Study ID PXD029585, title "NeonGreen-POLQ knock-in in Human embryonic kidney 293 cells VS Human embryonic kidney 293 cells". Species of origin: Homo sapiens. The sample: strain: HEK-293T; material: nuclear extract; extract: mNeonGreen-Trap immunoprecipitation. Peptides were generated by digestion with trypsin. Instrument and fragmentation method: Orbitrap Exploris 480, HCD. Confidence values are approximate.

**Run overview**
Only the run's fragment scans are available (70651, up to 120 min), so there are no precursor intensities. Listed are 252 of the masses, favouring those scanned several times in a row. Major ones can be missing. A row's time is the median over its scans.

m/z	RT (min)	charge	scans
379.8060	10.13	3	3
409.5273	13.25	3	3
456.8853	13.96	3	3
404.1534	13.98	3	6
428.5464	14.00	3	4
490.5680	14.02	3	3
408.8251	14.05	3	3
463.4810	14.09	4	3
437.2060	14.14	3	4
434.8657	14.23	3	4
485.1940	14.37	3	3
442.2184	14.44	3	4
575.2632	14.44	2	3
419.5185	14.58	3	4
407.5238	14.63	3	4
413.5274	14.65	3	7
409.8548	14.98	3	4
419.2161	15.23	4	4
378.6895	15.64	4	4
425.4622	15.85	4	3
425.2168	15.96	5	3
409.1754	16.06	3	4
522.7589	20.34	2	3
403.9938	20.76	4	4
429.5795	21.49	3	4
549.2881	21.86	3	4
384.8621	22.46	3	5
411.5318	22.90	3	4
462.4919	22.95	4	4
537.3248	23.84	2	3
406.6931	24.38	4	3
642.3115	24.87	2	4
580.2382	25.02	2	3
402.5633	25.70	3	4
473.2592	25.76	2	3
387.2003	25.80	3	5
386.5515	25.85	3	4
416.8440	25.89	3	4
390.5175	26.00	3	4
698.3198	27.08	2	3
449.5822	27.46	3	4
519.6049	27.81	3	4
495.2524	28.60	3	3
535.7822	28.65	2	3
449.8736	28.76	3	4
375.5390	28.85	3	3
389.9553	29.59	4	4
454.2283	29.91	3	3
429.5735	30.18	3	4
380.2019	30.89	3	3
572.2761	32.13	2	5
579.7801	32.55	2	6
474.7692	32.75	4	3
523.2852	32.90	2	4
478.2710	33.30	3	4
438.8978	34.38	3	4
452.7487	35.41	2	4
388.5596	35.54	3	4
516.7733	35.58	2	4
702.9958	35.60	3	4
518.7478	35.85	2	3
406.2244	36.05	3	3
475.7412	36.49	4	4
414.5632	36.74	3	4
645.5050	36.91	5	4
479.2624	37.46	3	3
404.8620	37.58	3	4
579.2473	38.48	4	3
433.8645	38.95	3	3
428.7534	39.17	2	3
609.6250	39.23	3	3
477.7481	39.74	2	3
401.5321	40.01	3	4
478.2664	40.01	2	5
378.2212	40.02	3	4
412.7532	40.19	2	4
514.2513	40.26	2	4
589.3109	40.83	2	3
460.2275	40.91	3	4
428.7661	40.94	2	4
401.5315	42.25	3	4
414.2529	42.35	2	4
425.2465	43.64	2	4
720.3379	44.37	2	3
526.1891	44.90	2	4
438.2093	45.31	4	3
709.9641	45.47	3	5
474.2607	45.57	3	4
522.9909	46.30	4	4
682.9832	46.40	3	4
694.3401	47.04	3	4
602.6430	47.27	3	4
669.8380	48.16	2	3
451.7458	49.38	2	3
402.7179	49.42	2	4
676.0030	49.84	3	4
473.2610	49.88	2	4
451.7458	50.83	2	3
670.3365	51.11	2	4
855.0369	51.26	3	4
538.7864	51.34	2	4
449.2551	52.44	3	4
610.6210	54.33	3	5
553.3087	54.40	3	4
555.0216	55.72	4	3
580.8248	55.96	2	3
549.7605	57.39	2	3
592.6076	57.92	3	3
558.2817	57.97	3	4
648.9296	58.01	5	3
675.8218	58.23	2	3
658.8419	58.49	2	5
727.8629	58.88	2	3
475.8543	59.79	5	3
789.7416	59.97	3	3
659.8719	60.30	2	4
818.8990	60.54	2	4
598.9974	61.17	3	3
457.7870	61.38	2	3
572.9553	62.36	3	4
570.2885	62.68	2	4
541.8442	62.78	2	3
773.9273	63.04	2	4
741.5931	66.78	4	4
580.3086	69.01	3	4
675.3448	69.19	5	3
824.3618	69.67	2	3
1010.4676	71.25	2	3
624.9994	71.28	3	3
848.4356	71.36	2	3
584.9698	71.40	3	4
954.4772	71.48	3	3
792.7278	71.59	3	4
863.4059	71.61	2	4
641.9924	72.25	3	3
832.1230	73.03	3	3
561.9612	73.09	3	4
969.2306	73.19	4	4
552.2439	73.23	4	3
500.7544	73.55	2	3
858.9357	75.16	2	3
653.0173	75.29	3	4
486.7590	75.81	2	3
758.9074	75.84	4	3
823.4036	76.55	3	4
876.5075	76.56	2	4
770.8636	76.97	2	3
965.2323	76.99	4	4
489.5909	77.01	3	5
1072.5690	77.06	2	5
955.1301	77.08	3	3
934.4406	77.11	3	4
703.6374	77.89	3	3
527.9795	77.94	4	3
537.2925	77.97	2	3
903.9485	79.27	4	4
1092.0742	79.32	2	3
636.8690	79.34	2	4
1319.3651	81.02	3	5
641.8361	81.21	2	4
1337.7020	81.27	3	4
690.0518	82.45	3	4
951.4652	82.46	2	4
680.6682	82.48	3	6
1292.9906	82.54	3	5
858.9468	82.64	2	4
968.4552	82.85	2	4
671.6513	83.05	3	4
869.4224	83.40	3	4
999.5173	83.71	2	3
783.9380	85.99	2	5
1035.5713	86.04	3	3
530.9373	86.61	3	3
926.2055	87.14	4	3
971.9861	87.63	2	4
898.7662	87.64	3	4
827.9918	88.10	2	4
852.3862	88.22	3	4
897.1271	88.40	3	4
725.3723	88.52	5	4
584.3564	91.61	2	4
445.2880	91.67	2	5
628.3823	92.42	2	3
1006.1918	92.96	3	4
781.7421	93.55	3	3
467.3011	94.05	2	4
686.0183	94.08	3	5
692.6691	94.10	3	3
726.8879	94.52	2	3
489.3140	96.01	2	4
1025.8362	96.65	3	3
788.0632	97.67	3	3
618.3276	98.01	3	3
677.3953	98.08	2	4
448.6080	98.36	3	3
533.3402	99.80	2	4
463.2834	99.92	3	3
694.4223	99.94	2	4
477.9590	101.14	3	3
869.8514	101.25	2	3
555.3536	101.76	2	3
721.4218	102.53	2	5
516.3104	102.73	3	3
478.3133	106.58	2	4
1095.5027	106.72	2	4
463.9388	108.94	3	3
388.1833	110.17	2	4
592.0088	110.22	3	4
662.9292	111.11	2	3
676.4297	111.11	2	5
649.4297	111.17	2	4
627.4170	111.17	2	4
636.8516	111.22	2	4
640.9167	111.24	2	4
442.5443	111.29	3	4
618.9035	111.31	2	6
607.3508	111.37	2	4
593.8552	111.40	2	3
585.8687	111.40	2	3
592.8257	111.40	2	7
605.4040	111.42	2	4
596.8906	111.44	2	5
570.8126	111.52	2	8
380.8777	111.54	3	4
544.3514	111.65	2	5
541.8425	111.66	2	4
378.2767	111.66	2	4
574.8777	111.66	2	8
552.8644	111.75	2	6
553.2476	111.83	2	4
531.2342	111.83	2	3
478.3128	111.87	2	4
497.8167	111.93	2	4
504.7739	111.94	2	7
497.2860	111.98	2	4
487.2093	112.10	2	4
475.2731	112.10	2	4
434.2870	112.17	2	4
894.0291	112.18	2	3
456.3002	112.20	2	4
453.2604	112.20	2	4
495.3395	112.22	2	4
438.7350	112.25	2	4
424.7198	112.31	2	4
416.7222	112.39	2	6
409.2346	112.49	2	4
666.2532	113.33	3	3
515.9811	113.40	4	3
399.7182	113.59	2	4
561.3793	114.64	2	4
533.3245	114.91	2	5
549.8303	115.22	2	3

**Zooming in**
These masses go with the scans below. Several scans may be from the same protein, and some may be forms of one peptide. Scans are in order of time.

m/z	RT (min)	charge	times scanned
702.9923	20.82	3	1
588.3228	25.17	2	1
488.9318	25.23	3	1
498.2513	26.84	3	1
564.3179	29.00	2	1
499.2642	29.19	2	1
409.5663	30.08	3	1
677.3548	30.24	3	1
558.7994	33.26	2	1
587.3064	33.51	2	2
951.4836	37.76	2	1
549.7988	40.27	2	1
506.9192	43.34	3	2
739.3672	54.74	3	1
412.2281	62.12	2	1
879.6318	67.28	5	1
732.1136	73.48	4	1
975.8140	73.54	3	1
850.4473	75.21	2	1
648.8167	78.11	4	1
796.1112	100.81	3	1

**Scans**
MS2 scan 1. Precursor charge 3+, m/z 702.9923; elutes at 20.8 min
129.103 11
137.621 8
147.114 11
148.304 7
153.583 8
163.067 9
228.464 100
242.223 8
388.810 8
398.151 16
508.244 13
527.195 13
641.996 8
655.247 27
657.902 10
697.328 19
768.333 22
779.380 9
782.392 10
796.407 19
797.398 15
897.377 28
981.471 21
Ion assignments: 129.103 is y1-H2O | 147.114 is y1 | 398.151 is b3 | 527.195 is b4 | 655.247 is b5 | 697.328 is y6 | 768.333 is b6 | 779.380 is y7-NH3 | 782.392 is y14-NH3++ | 796.407 is y7 | 897.377 is b7 | 981.471 is y9
Top hit: MEHEQIETQGQVNHNGQK (prob. 99%)

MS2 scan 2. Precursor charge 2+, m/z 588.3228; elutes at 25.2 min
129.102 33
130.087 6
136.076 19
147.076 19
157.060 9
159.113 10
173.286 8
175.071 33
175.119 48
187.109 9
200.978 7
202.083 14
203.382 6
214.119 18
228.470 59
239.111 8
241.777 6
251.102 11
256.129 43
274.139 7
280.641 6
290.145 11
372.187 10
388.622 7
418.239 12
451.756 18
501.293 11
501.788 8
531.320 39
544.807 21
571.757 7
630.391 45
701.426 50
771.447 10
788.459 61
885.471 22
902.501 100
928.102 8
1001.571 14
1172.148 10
Ion assignments: 147.076 is a2 | 157.060 is b2-H2O | 159.113 is internal SV-CO | 175.071 is b2 | 175.119 is y1 | 187.109 is internal SV | 202.083 is internal NS | 214.119 is internal VN | 256.129 is b3-H2O | 274.139 is b3 | 290.145 is y2 | 372.187 is internal VNSA | 418.239 is y3 | 451.756 is y8++ | 501.293 is y9++ | 531.320 is y4 | 544.807 is y10++ | 630.391 is y5 | 701.426 is y6 | 788.459 is y7 | 885.471 is y8-NH3 | 902.501 is y8 | 1001.571 is y9
Top hit: SSVNSAVLKDR (prob. 99%)

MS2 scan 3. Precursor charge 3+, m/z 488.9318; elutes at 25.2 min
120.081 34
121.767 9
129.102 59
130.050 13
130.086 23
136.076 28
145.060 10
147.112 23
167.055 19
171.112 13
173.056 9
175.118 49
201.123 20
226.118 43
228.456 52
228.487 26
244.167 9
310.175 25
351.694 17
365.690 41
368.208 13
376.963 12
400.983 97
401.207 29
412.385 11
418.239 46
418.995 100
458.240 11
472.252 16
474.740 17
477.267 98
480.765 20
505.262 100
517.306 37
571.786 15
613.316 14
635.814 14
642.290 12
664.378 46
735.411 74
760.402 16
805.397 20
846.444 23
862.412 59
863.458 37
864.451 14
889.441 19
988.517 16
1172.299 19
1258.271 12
Ion assignments: 171.112 is b2 | 175.118 is y1 | 244.167 is a3 | 365.690 is y6++ | 368.208 is b8++ | 401.207 is y7++ | 505.262 is y9++ | 664.378 is b7 | 735.411 is b8
Top hit: GLTLAHAASLPEER (prob. 65%); else VDPAAFQAVFDRK selected as M+1 (prob. 10%)
More than one peptide fits the precursor and some of the fragments.

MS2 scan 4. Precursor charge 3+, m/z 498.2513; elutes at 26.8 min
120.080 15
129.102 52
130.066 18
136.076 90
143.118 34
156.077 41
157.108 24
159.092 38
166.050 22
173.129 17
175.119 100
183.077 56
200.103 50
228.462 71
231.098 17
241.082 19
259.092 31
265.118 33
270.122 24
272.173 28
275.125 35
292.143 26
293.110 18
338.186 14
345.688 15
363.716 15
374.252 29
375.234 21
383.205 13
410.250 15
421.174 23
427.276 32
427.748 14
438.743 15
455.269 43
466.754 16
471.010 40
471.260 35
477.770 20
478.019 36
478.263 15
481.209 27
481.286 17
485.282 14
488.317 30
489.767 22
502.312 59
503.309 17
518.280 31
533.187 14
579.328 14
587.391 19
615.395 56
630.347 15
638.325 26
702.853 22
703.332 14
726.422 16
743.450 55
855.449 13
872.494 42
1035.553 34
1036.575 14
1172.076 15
Ion assignments: 136.076 is immonium Y | 157.108 is y1-H2O | 175.119 is y1 | 183.077 is b2-NH3 | 200.103 is b2 | 363.716 is y6-NH3++ | 374.252 is y3 | 421.174 is internal YEQ | 427.748 is y7-H2O++ | 485.282 is y4-NH3 | 502.312 is y4 | 518.280 is y8++ | 615.395 is y5 | 638.325 is y10-H2O++ | 702.853 is y11-NH3++ | 726.422 is y6-NH3 | 743.450 is y6 | 872.494 is y7 | 1035.553 is y8
Top hit: AQEEYEQIQAKR (prob. 99%)

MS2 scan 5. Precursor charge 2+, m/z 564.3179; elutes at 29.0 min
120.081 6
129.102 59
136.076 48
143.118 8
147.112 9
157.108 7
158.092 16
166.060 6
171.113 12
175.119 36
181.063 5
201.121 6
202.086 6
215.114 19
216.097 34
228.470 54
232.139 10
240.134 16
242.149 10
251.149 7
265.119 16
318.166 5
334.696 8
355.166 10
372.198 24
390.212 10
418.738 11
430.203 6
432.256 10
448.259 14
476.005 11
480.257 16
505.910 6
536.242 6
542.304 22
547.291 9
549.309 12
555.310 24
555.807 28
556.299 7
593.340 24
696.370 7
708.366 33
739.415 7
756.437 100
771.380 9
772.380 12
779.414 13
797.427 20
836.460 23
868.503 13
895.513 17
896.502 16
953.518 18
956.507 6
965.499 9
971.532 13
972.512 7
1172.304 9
Ion assignments: 157.108 is y1-H2O | 158.092 is y1-NH3 | 175.119 is y1 | 201.121 is internal TV | 215.114 is y2-NH3 | 216.097 is b2 | 232.139 is y2 | 372.198 is b3 | 390.212 is b7-H2O++ | 432.256 is y4 | 448.259 is y8-NH3++ | 555.310 is parent-H2O++ | 555.807 is parent-NH3++ | 696.370 is b6 | 739.415 is y7-NH3 | 756.437 is y7 | 779.414 is b7-H2O | 797.427 is b7 | 868.503 is a8 | 895.513 is y8-NH3 | 896.502 is b8 | 953.518 is b9
Top hit: SQRPNLTVGR (prob. 99%)

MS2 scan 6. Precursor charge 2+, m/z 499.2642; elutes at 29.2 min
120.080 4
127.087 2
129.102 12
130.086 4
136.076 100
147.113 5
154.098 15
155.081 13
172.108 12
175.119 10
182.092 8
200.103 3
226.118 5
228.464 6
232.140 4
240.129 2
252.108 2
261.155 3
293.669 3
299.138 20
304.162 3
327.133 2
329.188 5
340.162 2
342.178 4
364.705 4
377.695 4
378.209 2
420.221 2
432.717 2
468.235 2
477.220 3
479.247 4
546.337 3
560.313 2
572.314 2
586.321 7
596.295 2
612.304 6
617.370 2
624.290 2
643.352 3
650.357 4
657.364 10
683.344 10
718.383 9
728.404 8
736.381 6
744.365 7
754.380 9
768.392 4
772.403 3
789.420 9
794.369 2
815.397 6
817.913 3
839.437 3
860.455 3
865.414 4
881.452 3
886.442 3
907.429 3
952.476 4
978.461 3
Ion assignments: 120.080 is immonium F | 129.102 is y1-H2O | 130.086 is y1-NH3 | 147.113 is y1 | 226.118 is b2 | 261.155 is y2 | 340.162 is b3 | 477.220 is b4 | 596.295 is a5 | 624.290 is b5 | 772.403 is y6
Top hit: PQNHFLNK (prob. 75%)

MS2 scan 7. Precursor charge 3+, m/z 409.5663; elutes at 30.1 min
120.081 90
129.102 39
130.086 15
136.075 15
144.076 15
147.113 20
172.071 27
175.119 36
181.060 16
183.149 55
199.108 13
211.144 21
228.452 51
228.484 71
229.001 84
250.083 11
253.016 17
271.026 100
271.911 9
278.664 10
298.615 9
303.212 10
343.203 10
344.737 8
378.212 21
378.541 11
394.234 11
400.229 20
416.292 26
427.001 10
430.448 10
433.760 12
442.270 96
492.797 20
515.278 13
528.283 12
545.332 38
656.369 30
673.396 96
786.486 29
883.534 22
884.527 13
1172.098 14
Ion assignments: 129.102 is y1-H2O | 130.086 is y1-NH3 | 144.076 is a2 | 147.113 is y1 | 172.071 is b2 | 303.212 is y2 | 416.292 is y3 | 433.760 is y7-NH3++ | 442.270 is y7++ | 492.797 is y8++ | 545.332 is y4 | 656.369 is y5-NH3 | 673.396 is y5 | 786.486 is y6 | 883.534 is y7
Top hit: NGATPIQELRK (prob. 99%)

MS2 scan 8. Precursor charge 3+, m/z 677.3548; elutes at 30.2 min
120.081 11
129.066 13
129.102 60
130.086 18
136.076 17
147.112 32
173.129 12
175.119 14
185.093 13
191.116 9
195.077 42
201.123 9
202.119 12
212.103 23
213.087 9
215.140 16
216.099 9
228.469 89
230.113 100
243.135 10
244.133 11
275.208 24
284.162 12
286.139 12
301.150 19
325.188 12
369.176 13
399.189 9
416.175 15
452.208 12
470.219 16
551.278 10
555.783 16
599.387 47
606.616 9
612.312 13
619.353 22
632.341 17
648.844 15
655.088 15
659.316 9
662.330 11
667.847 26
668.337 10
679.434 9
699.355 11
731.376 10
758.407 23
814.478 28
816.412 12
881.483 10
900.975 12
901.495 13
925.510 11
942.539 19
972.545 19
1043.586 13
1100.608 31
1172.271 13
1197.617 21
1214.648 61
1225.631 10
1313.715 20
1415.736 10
Ion assignments: 129.102 is y1-H2O | 130.086 is y1-NH3 | 147.112 is y1 | 173.129 is internal VT-CO | 201.123 is internal VT | 202.119 is a2 | 212.103 is b2-H2O | 213.087 is b2-NH3 | 216.099 is internal TN | 230.113 is b2 | 275.208 is y2 | 286.139 is internal ADV | 301.150 is b3 | 325.188 is internal PNI | 416.175 is b4 | 599.387 is y5 | 648.844 is y12-NH3++ | 758.407 is y14++ | 814.478 is y7 | 816.412 is b8 | 900.975 is y17++ | 925.510 is y8-NH3 | 942.539 is y8 | 1043.586 is y9 | 1100.608 is y10 | 1197.617 is y11-NH3 | 1214.648 is y11 | 1313.715 is y12
Top hit: TQADVTTVNGTQTNPNIKK (prob. 99%)

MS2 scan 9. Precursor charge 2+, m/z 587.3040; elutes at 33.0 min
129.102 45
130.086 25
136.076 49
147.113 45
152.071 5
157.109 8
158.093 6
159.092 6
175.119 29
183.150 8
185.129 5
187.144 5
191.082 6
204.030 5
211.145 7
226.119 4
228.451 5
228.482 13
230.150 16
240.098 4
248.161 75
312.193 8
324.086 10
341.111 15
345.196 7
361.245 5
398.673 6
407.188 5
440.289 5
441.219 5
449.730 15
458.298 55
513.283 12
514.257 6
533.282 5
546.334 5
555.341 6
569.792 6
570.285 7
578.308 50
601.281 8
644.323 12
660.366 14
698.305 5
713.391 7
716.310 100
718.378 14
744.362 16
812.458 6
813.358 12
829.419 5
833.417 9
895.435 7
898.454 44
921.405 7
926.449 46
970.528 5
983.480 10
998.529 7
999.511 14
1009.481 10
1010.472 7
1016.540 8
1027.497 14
Ion assignments: 129.102 is y1-H2O | 130.086 is y1-NH3 | 147.113 is y1 | 159.092 is immonium W | 183.150 is internal PI-CO | 211.145 is internal PI | 230.150 is y2-H2O | 248.161 is y2 | 312.193 is internal PIT | 361.245 is y3 | 398.673 is b7-NH3++ | 407.188 is b7++ | 440.289 is y4-H2O | 458.298 is y4 | 514.257 is b9++ | 601.281 is b5 | 698.305 is b6-H2O | 716.310 is b6 | 813.358 is b7 | 898.454 is a8 | 926.449 is b8 | 1009.481 is b9-H2O | 1010.472 is b9-NH3 | 1027.497 is b9
Top hit: GSNWRDPITK (prob. 98%)

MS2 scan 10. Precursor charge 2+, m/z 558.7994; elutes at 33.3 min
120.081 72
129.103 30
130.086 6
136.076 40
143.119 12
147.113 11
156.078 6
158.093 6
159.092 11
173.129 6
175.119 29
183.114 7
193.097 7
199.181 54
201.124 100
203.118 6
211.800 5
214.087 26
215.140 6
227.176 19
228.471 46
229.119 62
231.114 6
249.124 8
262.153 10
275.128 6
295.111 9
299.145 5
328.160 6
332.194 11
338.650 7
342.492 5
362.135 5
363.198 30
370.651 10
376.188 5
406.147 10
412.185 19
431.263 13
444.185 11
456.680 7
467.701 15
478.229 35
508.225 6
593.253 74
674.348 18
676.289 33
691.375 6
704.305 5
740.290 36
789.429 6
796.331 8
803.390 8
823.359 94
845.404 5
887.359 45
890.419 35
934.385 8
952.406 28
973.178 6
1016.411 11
Ion assignments: 129.103 is y1-H2O | 130.086 is y1-NH3 | 147.113 is y1 | 199.181 is a2 | 201.124 is y2-NH3 | 227.176 is b2 | 332.194 is y3 | 431.263 is y4 | 674.348 is y7 | 803.390 is y8 | 890.419 is y9
Top hit: LLSEGADVNAK (prob. 90%)
Probable second peptide in the scan: VEFM(ox)DDTSR (2+, m/z 558.24): 175.119 is y1 | 229.119 is b2 | 262.153 is y2 | 363.198 is y3 | 376.188 is b3 | 478.229 is y4 | 593.253 is y5 | 740.290 is y6 | 887.359 is y7

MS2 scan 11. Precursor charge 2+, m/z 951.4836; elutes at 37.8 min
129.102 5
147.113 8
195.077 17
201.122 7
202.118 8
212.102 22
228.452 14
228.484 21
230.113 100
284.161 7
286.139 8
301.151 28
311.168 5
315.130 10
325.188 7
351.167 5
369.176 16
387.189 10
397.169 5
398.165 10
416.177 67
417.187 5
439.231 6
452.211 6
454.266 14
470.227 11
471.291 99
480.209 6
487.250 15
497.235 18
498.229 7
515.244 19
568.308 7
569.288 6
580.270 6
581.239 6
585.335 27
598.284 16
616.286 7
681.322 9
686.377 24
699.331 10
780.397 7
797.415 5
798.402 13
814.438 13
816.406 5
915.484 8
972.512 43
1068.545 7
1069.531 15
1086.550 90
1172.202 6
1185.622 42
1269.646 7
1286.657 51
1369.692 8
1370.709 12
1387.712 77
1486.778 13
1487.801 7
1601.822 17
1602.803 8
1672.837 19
Against scan 8, the neutral mass is about 128.09 Da lighter. Shared peaks include that scan's b2, b3, b4, b8 and y1. Moved by the same mass: that scan's y5 to 471.291 (y4 here), y7 to 686.377 (y6 here), y8 to 814.438 (y7 here), y9 to 915.484 (y8 here), y10 to 972.512 (y9 here).
Ion assignments: 129.102 is y1-H2O | 147.113 is y1 | 201.122 is internal VT | 202.118 is a2 | 212.102 is b2-H2O | 230.113 is b2 | 286.139 is internal ADV | 301.151 is b3 | 315.130 is internal QAD | 325.188 is internal PNI | 387.189 is internal ADVT | 398.165 is b4-H2O | 416.177 is b4 | 439.231 is internal NPNI | 454.266 is y4-NH3 | 471.291 is y4 | 487.250 is a5 | 497.235 is b5-H2O | 515.244 is b5 | 568.308 is y5-NH3 | 585.335 is y5 | 598.284 is b6-H2O | 616.286 is b6 | 686.377 is y6 | 699.331 is b7-H2O | 797.415 is y7-NH3 | 798.402 is b8-H2O | 814.438 is y7 | 816.406 is b8 | 915.484 is y8 | 972.512 is y9 | 1068.545 is y10-H2O | 1069.531 is y10-NH3 | 1086.550 is y10 | 1185.622 is y11 | 1269.646 is y12-NH3 | 1286.657 is y12 | 1369.692 is y13-H2O | 1370.709 is y13-NH3 | 1387.712 is y13 | 1486.778 is y14 | 1601.822 is y15 | 1672.837 is y16
Top hit: TQADVTTVNGTQTNPNIK (prob. 99%)

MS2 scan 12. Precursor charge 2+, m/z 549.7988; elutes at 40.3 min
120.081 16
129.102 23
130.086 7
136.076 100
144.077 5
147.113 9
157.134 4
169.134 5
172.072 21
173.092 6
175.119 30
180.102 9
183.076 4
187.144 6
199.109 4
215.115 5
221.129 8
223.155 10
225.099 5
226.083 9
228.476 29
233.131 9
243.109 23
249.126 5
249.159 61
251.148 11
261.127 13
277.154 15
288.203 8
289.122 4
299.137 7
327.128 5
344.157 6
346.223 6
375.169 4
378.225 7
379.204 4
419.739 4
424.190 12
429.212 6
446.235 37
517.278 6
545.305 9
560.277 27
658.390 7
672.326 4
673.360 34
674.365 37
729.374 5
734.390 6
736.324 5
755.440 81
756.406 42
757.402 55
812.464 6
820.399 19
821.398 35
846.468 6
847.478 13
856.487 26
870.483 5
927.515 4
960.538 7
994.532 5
Relative to scan 7, the neutral mass is about 128.09 Da lighter. Recurring here: scan 7's b2. Moved by the same mass: scan 7's y2 to 175.119 (y1 here), y3 to 288.203 (y2 here), y5 to 545.305 (y4 here), y6 to 658.390 (y5 here), y7 to 755.440 (y6 here).
Ion assignments: 144.077 is a2 | 172.072 is b2 | 175.119 is y1 | 215.115 is a3 | 225.099 is b3-H2O | 226.083 is b3-NH3 | 243.109 is b3 | 288.203 is y2 | 327.128 is b4-NH3 | 344.157 is b4 | 378.225 is y6++ | 419.739 is y7-H2O++ | 545.305 is y4 | 658.390 is y5 | 755.440 is y6 | 856.487 is y7
Top hit: NGATPIQELR (prob. 99%)
Probable second peptide in the scan: YIM(ox)LNPSSR (2+, m/z 548.78): 277.154 is b2 | 424.190 is b3 | 446.235 is y4 | 560.277 is y5 | 673.360 is y6 | 820.399 is y7

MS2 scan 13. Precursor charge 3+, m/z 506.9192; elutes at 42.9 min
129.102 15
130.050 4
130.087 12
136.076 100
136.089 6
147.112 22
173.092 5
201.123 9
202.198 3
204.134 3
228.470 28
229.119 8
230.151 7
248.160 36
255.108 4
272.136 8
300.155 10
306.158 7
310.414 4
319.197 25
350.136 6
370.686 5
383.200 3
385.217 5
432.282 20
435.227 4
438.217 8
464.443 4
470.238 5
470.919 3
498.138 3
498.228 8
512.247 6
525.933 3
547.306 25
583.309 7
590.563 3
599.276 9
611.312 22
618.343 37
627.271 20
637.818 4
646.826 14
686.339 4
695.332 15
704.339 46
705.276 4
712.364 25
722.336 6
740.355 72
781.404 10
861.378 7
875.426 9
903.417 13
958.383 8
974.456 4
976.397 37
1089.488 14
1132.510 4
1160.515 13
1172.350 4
Ion assignments: none
Top hit: unidentified

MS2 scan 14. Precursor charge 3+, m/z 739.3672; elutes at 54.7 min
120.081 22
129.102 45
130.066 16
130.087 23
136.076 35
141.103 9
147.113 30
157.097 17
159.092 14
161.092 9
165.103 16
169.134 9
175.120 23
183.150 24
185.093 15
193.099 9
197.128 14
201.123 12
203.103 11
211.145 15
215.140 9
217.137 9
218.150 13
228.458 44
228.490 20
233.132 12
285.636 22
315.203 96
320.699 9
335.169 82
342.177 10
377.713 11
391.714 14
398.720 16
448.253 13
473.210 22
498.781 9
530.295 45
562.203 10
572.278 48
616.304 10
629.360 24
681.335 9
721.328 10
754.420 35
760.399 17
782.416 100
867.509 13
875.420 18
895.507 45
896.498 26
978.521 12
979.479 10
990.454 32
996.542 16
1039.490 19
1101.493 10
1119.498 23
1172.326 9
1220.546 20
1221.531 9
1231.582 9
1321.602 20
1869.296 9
Ion assignments: 129.102 is y1-H2O | 130.087 is y1-NH3 | 147.113 is y1 | 169.134 is internal VP-CO | 183.150 is internal PI-CO | 185.093 is internal TT-H2O | 197.128 is internal VP | 201.123 is y2-NH3 | 203.103 is internal TT | 211.145 is internal PI | 215.140 is internal LT | 218.150 is y2 | 315.203 is y3 | 335.169 is b7++ | 391.714 is b8++ | 448.253 is b9++ | 473.210 is b5 | 498.781 is b10++ | 530.295 is y5 | 572.278 is b6 | 629.360 is y6 | 754.420 is a8 | 760.399 is y7 | 782.416 is b8 | 867.509 is a9 | 875.420 is y8 | 895.507 is b9 | 990.454 is y9 | 996.542 is b10 | 1101.493 is y10-H2O | 1119.498 is y10 | 1220.546 is y11 | 1321.602 is y12
Top hit: GSRGDVPILTTEDDMVSQPAK (prob. 99%)

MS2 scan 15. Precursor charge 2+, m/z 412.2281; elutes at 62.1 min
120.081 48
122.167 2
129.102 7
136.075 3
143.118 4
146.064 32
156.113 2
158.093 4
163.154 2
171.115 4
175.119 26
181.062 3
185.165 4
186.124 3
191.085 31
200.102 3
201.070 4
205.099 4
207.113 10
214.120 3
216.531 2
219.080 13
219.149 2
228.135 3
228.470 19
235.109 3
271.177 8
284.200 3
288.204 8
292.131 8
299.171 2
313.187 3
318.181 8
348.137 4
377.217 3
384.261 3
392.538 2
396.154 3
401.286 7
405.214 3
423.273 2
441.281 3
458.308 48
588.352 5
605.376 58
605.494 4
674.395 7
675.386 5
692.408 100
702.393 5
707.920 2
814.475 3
Ion assignments: 120.081 is immonium F | 143.118 is internal GL-CO | 158.093 is y1-NH3 | 171.115 is internal GL | 175.119 is y1 | 191.085 is a2 | 201.070 is b2-H2O | 205.099 is internal FG | 207.113 is internal SF-CO | 219.080 is b2 | 235.109 is internal SF | 271.177 is y2-NH3 | 288.204 is y2 | 292.131 is internal SFG | 318.181 is internal FGL | 348.137 is b3-H2O | 384.261 is y3-NH3 | 401.286 is y3 | 405.214 is internal SFGL | 441.281 is y4-NH3 | 458.308 is y4 | 588.352 is y5-NH3 | 605.376 is y5 | 674.395 is y6-H2O | 675.386 is y6-NH3 | 692.408 is y6
Top hit: MSFGLLR (prob. 99%)

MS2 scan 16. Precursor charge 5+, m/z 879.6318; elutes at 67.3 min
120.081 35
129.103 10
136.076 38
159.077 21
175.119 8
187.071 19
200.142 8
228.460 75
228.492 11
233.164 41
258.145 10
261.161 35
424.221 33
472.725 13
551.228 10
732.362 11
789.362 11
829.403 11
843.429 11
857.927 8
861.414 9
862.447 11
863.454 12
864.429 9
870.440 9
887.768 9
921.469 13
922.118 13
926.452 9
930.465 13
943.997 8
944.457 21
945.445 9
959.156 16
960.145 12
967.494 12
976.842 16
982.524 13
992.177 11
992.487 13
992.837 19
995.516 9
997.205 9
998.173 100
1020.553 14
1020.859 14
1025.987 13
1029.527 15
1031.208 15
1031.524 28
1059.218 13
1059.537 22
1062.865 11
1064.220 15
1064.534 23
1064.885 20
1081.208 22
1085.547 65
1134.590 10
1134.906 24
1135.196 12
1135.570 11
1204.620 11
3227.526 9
Ion assignments: none
Top hit: no reliable match

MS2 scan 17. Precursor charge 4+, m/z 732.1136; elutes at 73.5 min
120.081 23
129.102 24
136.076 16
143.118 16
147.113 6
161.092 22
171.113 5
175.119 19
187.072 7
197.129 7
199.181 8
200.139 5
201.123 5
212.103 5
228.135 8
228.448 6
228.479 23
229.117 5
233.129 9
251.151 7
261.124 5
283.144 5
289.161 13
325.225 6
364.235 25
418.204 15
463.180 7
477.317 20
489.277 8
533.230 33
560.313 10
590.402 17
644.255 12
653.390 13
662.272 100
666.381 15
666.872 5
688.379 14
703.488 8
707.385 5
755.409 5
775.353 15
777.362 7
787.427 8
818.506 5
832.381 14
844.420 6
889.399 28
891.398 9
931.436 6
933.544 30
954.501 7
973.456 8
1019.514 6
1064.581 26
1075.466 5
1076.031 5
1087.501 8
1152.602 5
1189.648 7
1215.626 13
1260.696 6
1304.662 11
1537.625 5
Ion assignments: 136.076 is immonium Y | 143.118 is internal GI-CO | 171.113 is internal GI | 175.119 is y1 | 187.072 is internal GE | 197.129 is internal PV | 199.181 is a2 | 201.123 is internal LD-CO | 228.135 is internal GGI | 229.117 is internal LD | 233.129 is internal PY-CO | 251.151 is internal LH | 261.124 is internal PY | 289.161 is y2 | 325.225 is internal PVK | 364.235 is b3 | 418.204 is y3 | 463.180 is internal PYSD | 477.317 is b4 | 533.230 is y4 | 590.402 is b5 | 644.255 is y5-H2O | 662.272 is y5 | 703.488 is b6 | 775.353 is y6 | 818.506 is b7 | 832.381 is y7 | 889.399 is y8 | 931.436 is y17++ | 933.544 is b8 | 954.501 is b17++ | 1064.581 is b9 | 1075.466 is y10 | 1076.031 is b20++ | 1260.696 is b11 | 1537.625 is y14
Top hit: LLHLLLDDMPVKPYSDGEGGIEDENR (prob. 99%)

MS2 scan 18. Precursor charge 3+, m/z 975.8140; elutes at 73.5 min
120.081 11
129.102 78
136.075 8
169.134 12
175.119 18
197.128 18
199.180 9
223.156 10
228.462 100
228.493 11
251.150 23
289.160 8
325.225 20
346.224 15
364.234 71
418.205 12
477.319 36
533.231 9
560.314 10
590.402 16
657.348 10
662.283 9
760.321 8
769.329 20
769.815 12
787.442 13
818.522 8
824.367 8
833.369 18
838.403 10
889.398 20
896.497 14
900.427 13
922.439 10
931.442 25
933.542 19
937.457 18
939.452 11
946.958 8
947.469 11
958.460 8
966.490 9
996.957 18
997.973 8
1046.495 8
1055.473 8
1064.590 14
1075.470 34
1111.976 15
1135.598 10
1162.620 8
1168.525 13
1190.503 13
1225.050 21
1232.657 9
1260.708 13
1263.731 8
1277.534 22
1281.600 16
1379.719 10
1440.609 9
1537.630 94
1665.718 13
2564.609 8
Same neutral mass as scan 17, in a different charge state and at about the same time. The peaks in common include scan 17's y2, y3, y4, y5, y8, y10, y14 and y17++.
Ion assignments: 136.075 is immonium Y | 169.134 is internal PV-CO | 175.119 is y1 | 197.128 is internal PV | 199.180 is a2 | 223.156 is internal LH-CO | 251.150 is internal LH | 289.160 is y2 | 325.225 is internal PVK | 346.224 is b3-H2O | 364.234 is b3 | 418.205 is y3 | 477.319 is b4 | 533.231 is y4 | 590.402 is b5 | 662.283 is y5 | 760.321 is y14-H2O++ | 769.329 is y14++ | 818.522 is b7 | 824.367 is y15-H2O++ | 833.369 is y15++ | 889.398 is y8 | 900.427 is y24+++ | 922.439 is y17-H2O++ | 931.442 is y17++ | 933.542 is b8 | 996.957 is y18++ | 1064.590 is b9 | 1075.470 is y10 | 1111.976 is y20++ | 1168.525 is y21++ | 1190.503 is y11 | 1225.050 is y22++ | 1260.708 is b11 | 1277.534 is y12 | 1281.600 is y23++ | 1440.609 is y13 | 1537.630 is y14 | 1665.718 is y15
Top hit: LLHLLLDDMPVKPYSDGEGGIEDENR (prob. 99%)

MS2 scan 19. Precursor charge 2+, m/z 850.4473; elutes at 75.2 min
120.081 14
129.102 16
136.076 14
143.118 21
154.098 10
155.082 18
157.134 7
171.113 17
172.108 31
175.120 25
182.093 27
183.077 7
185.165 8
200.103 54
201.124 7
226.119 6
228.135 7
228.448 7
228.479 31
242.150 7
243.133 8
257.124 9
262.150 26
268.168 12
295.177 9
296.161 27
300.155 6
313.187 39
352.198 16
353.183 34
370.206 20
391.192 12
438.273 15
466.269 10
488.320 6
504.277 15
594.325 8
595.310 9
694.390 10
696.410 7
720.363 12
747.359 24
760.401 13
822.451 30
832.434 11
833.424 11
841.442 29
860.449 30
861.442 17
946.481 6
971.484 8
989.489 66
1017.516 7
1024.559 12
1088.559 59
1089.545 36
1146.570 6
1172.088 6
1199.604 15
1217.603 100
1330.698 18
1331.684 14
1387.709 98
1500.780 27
Ion assignments: 143.118 is internal IG-CO | 171.113 is internal IG | 172.108 is a2 | 175.120 is y1 | 182.093 is b2-H2O | 183.077 is b2-NH3 | 200.103 is b2 | 228.135 is internal LN | 242.150 is internal AIG | 243.133 is internal IE | 262.150 is y2 | 295.177 is b3-H2O | 296.161 is b3-NH3 | 300.155 is internal GIE | 313.187 is b3 | 352.198 is b4-H2O | 353.183 is b4-NH3 | 370.206 is b4 | 391.192 is y3 | 466.269 is b5-NH3 | 504.277 is y4 | 594.325 is b6-H2O | 595.310 is b6-NH3 | 747.359 is y6 | 841.442 is parent-H2O++ | 860.449 is y7 | 971.484 is y8-H2O | 989.489 is y8 | 1088.559 is y9 | 1199.604 is y10-H2O | 1217.603 is y10 | 1330.698 is y11 | 1387.709 is y12 | 1500.780 is y13
Top hit: QAIGIEVELNEIESR (prob. 99%)

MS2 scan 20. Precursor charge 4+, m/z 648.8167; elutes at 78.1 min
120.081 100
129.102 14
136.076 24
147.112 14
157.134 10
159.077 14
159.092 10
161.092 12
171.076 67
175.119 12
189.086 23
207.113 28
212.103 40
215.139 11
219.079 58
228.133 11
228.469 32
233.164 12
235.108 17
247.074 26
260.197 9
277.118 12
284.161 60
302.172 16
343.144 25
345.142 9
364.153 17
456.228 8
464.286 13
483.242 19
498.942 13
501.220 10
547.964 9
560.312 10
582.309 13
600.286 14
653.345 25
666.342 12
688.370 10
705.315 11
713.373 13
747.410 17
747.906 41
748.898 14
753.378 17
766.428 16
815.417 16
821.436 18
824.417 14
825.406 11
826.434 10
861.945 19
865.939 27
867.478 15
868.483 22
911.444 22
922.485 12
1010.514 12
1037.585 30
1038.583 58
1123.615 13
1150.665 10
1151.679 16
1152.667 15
Ion assignments: 120.081 is immonium F | 129.102 is y1-H2O | 147.112 is y1 | 219.079 is a2 | 247.074 is b2 | 260.197 is y2 | 364.153 is internal SFE | 456.228 is y9++ | 464.286 is y4 | 501.220 is internal PEHH | 600.286 is internal PEHHV | 666.342 is y6 | 713.373 is internal PEHHVI | 748.898 is y14++ | 753.378 is y7 | 824.417 is y8 | 861.945 is y16++ | 911.444 is y9 | 1010.514 is y10
Top hit: DMFSFEIPEHHVIVSASSDGFIK (prob. 99%)

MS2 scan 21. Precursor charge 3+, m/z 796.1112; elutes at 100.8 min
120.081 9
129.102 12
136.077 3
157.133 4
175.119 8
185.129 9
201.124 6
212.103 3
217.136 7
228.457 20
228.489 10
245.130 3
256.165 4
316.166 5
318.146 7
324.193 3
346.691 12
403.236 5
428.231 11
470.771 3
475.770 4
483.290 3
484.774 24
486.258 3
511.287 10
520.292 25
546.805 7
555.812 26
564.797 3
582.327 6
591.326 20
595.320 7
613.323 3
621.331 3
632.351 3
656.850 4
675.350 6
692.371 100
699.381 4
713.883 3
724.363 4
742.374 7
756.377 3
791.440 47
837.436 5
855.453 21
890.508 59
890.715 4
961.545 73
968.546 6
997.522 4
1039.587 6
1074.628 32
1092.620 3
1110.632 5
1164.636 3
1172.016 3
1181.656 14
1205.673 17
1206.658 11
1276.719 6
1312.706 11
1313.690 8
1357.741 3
Ion assignments: 136.077 is immonium Y | 157.133 is internal LA-CO | 175.119 is y1 | 185.129 is internal LA | 201.124 is internal IS | 217.136 is internal MI-CO | 245.130 is internal MI | 256.165 is internal LAA | 316.166 is internal AMI | 318.146 is internal PGY | 346.691 is y6++ | 428.231 is b9++ | 475.770 is b10-H2O++ | 484.774 is b10++ | 486.258 is b4 | 511.287 is b11-H2O++ | 520.292 is b11++ | 546.805 is b12-H2O++ | 555.812 is b12++ | 582.327 is b13-H2O++ | 591.326 is b13++ | 595.320 is y5 | 656.850 is b14++ | 675.350 is y6-NH3 | 692.371 is y6 | 724.363 is b8-H2O | 742.374 is b8 | 791.440 is y7 | 837.436 is b9-H2O | 855.453 is b9 | 890.508 is y8 | 961.545 is y9 | 968.546 is b10 | 1039.587 is b11 | 1074.628 is y10 | 1092.620 is b12-H2O | 1110.632 is b12 | 1164.636 is b13-NH3 | 1181.656 is b13 | 1205.673 is y11 | 1276.719 is y12 | 1312.706 is b14
Top hit: ELKDAGAGLLAAAMIAVVPGYISR (prob. 99%)

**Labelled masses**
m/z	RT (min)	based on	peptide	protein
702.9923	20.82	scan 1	MEHEQIETQGQVNHNGQK	ARL13B
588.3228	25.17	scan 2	SSVNSAVLKDR	CKAP2L
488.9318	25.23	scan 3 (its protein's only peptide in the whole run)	GLTLAHAASLPEER (uncertain)	ANKFN1, if the peptide is right (rests on one peptide)
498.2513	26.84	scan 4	AQEEYEQIQAKR	CCDC59
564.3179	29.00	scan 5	SQRPNLTVGR	CKAP2L
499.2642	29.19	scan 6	PQNHFLNK (uncertain)	CKAP2L, if the peptide is right
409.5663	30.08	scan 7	NGATPIQELRK	CKAP2L
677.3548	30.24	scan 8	TQADVTTVNGTQTNPNIKK	CKAP2L
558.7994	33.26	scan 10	LLSEGADVNAK	CLPB
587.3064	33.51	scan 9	GSNWRDPITK	CWC22
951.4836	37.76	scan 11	TQADVTTVNGTQTNPNIK	CKAP2L
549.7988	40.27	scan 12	NGATPIQELR	CKAP2L
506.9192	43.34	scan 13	not assigned	-
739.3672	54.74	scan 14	GSRGDVPILTTEDDMVSQPAK	MTX3
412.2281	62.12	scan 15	MSFGLLR	SMDT1
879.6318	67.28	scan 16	not assigned	-
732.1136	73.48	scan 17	LLHLLLDDMPVKPYSDGEGGIEDENR	NUP205
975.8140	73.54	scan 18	LLHLLLDDMPVKPYSDGEGGIEDENR	NUP205
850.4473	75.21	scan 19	QAIGIEVELNEIESR	NUP205
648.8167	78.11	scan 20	DMFSFEIPEHHVIVSASSDGFIK	PAK1IP1
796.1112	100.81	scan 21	ELKDAGAGLLAAAMIAVVPGYISR	STT3A

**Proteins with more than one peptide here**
- Scans 2, 5, 7, 8, 11 and 12: 6 peptides of Cytoskeleton-associated protein 2-like (CKAP2L, Q8IYA6). These scans cover residues 230-240, 376-385, 439-457 and 583-593 of its 745 residues. Scan 6 may belong here too.
- Scans 17, 18 and 19: 2 peptides of Nuclear pore complex protein Nup205 (NUP205, Q92621). These scans cover residues 683-697 and 1139-1164 of its 2012 residues.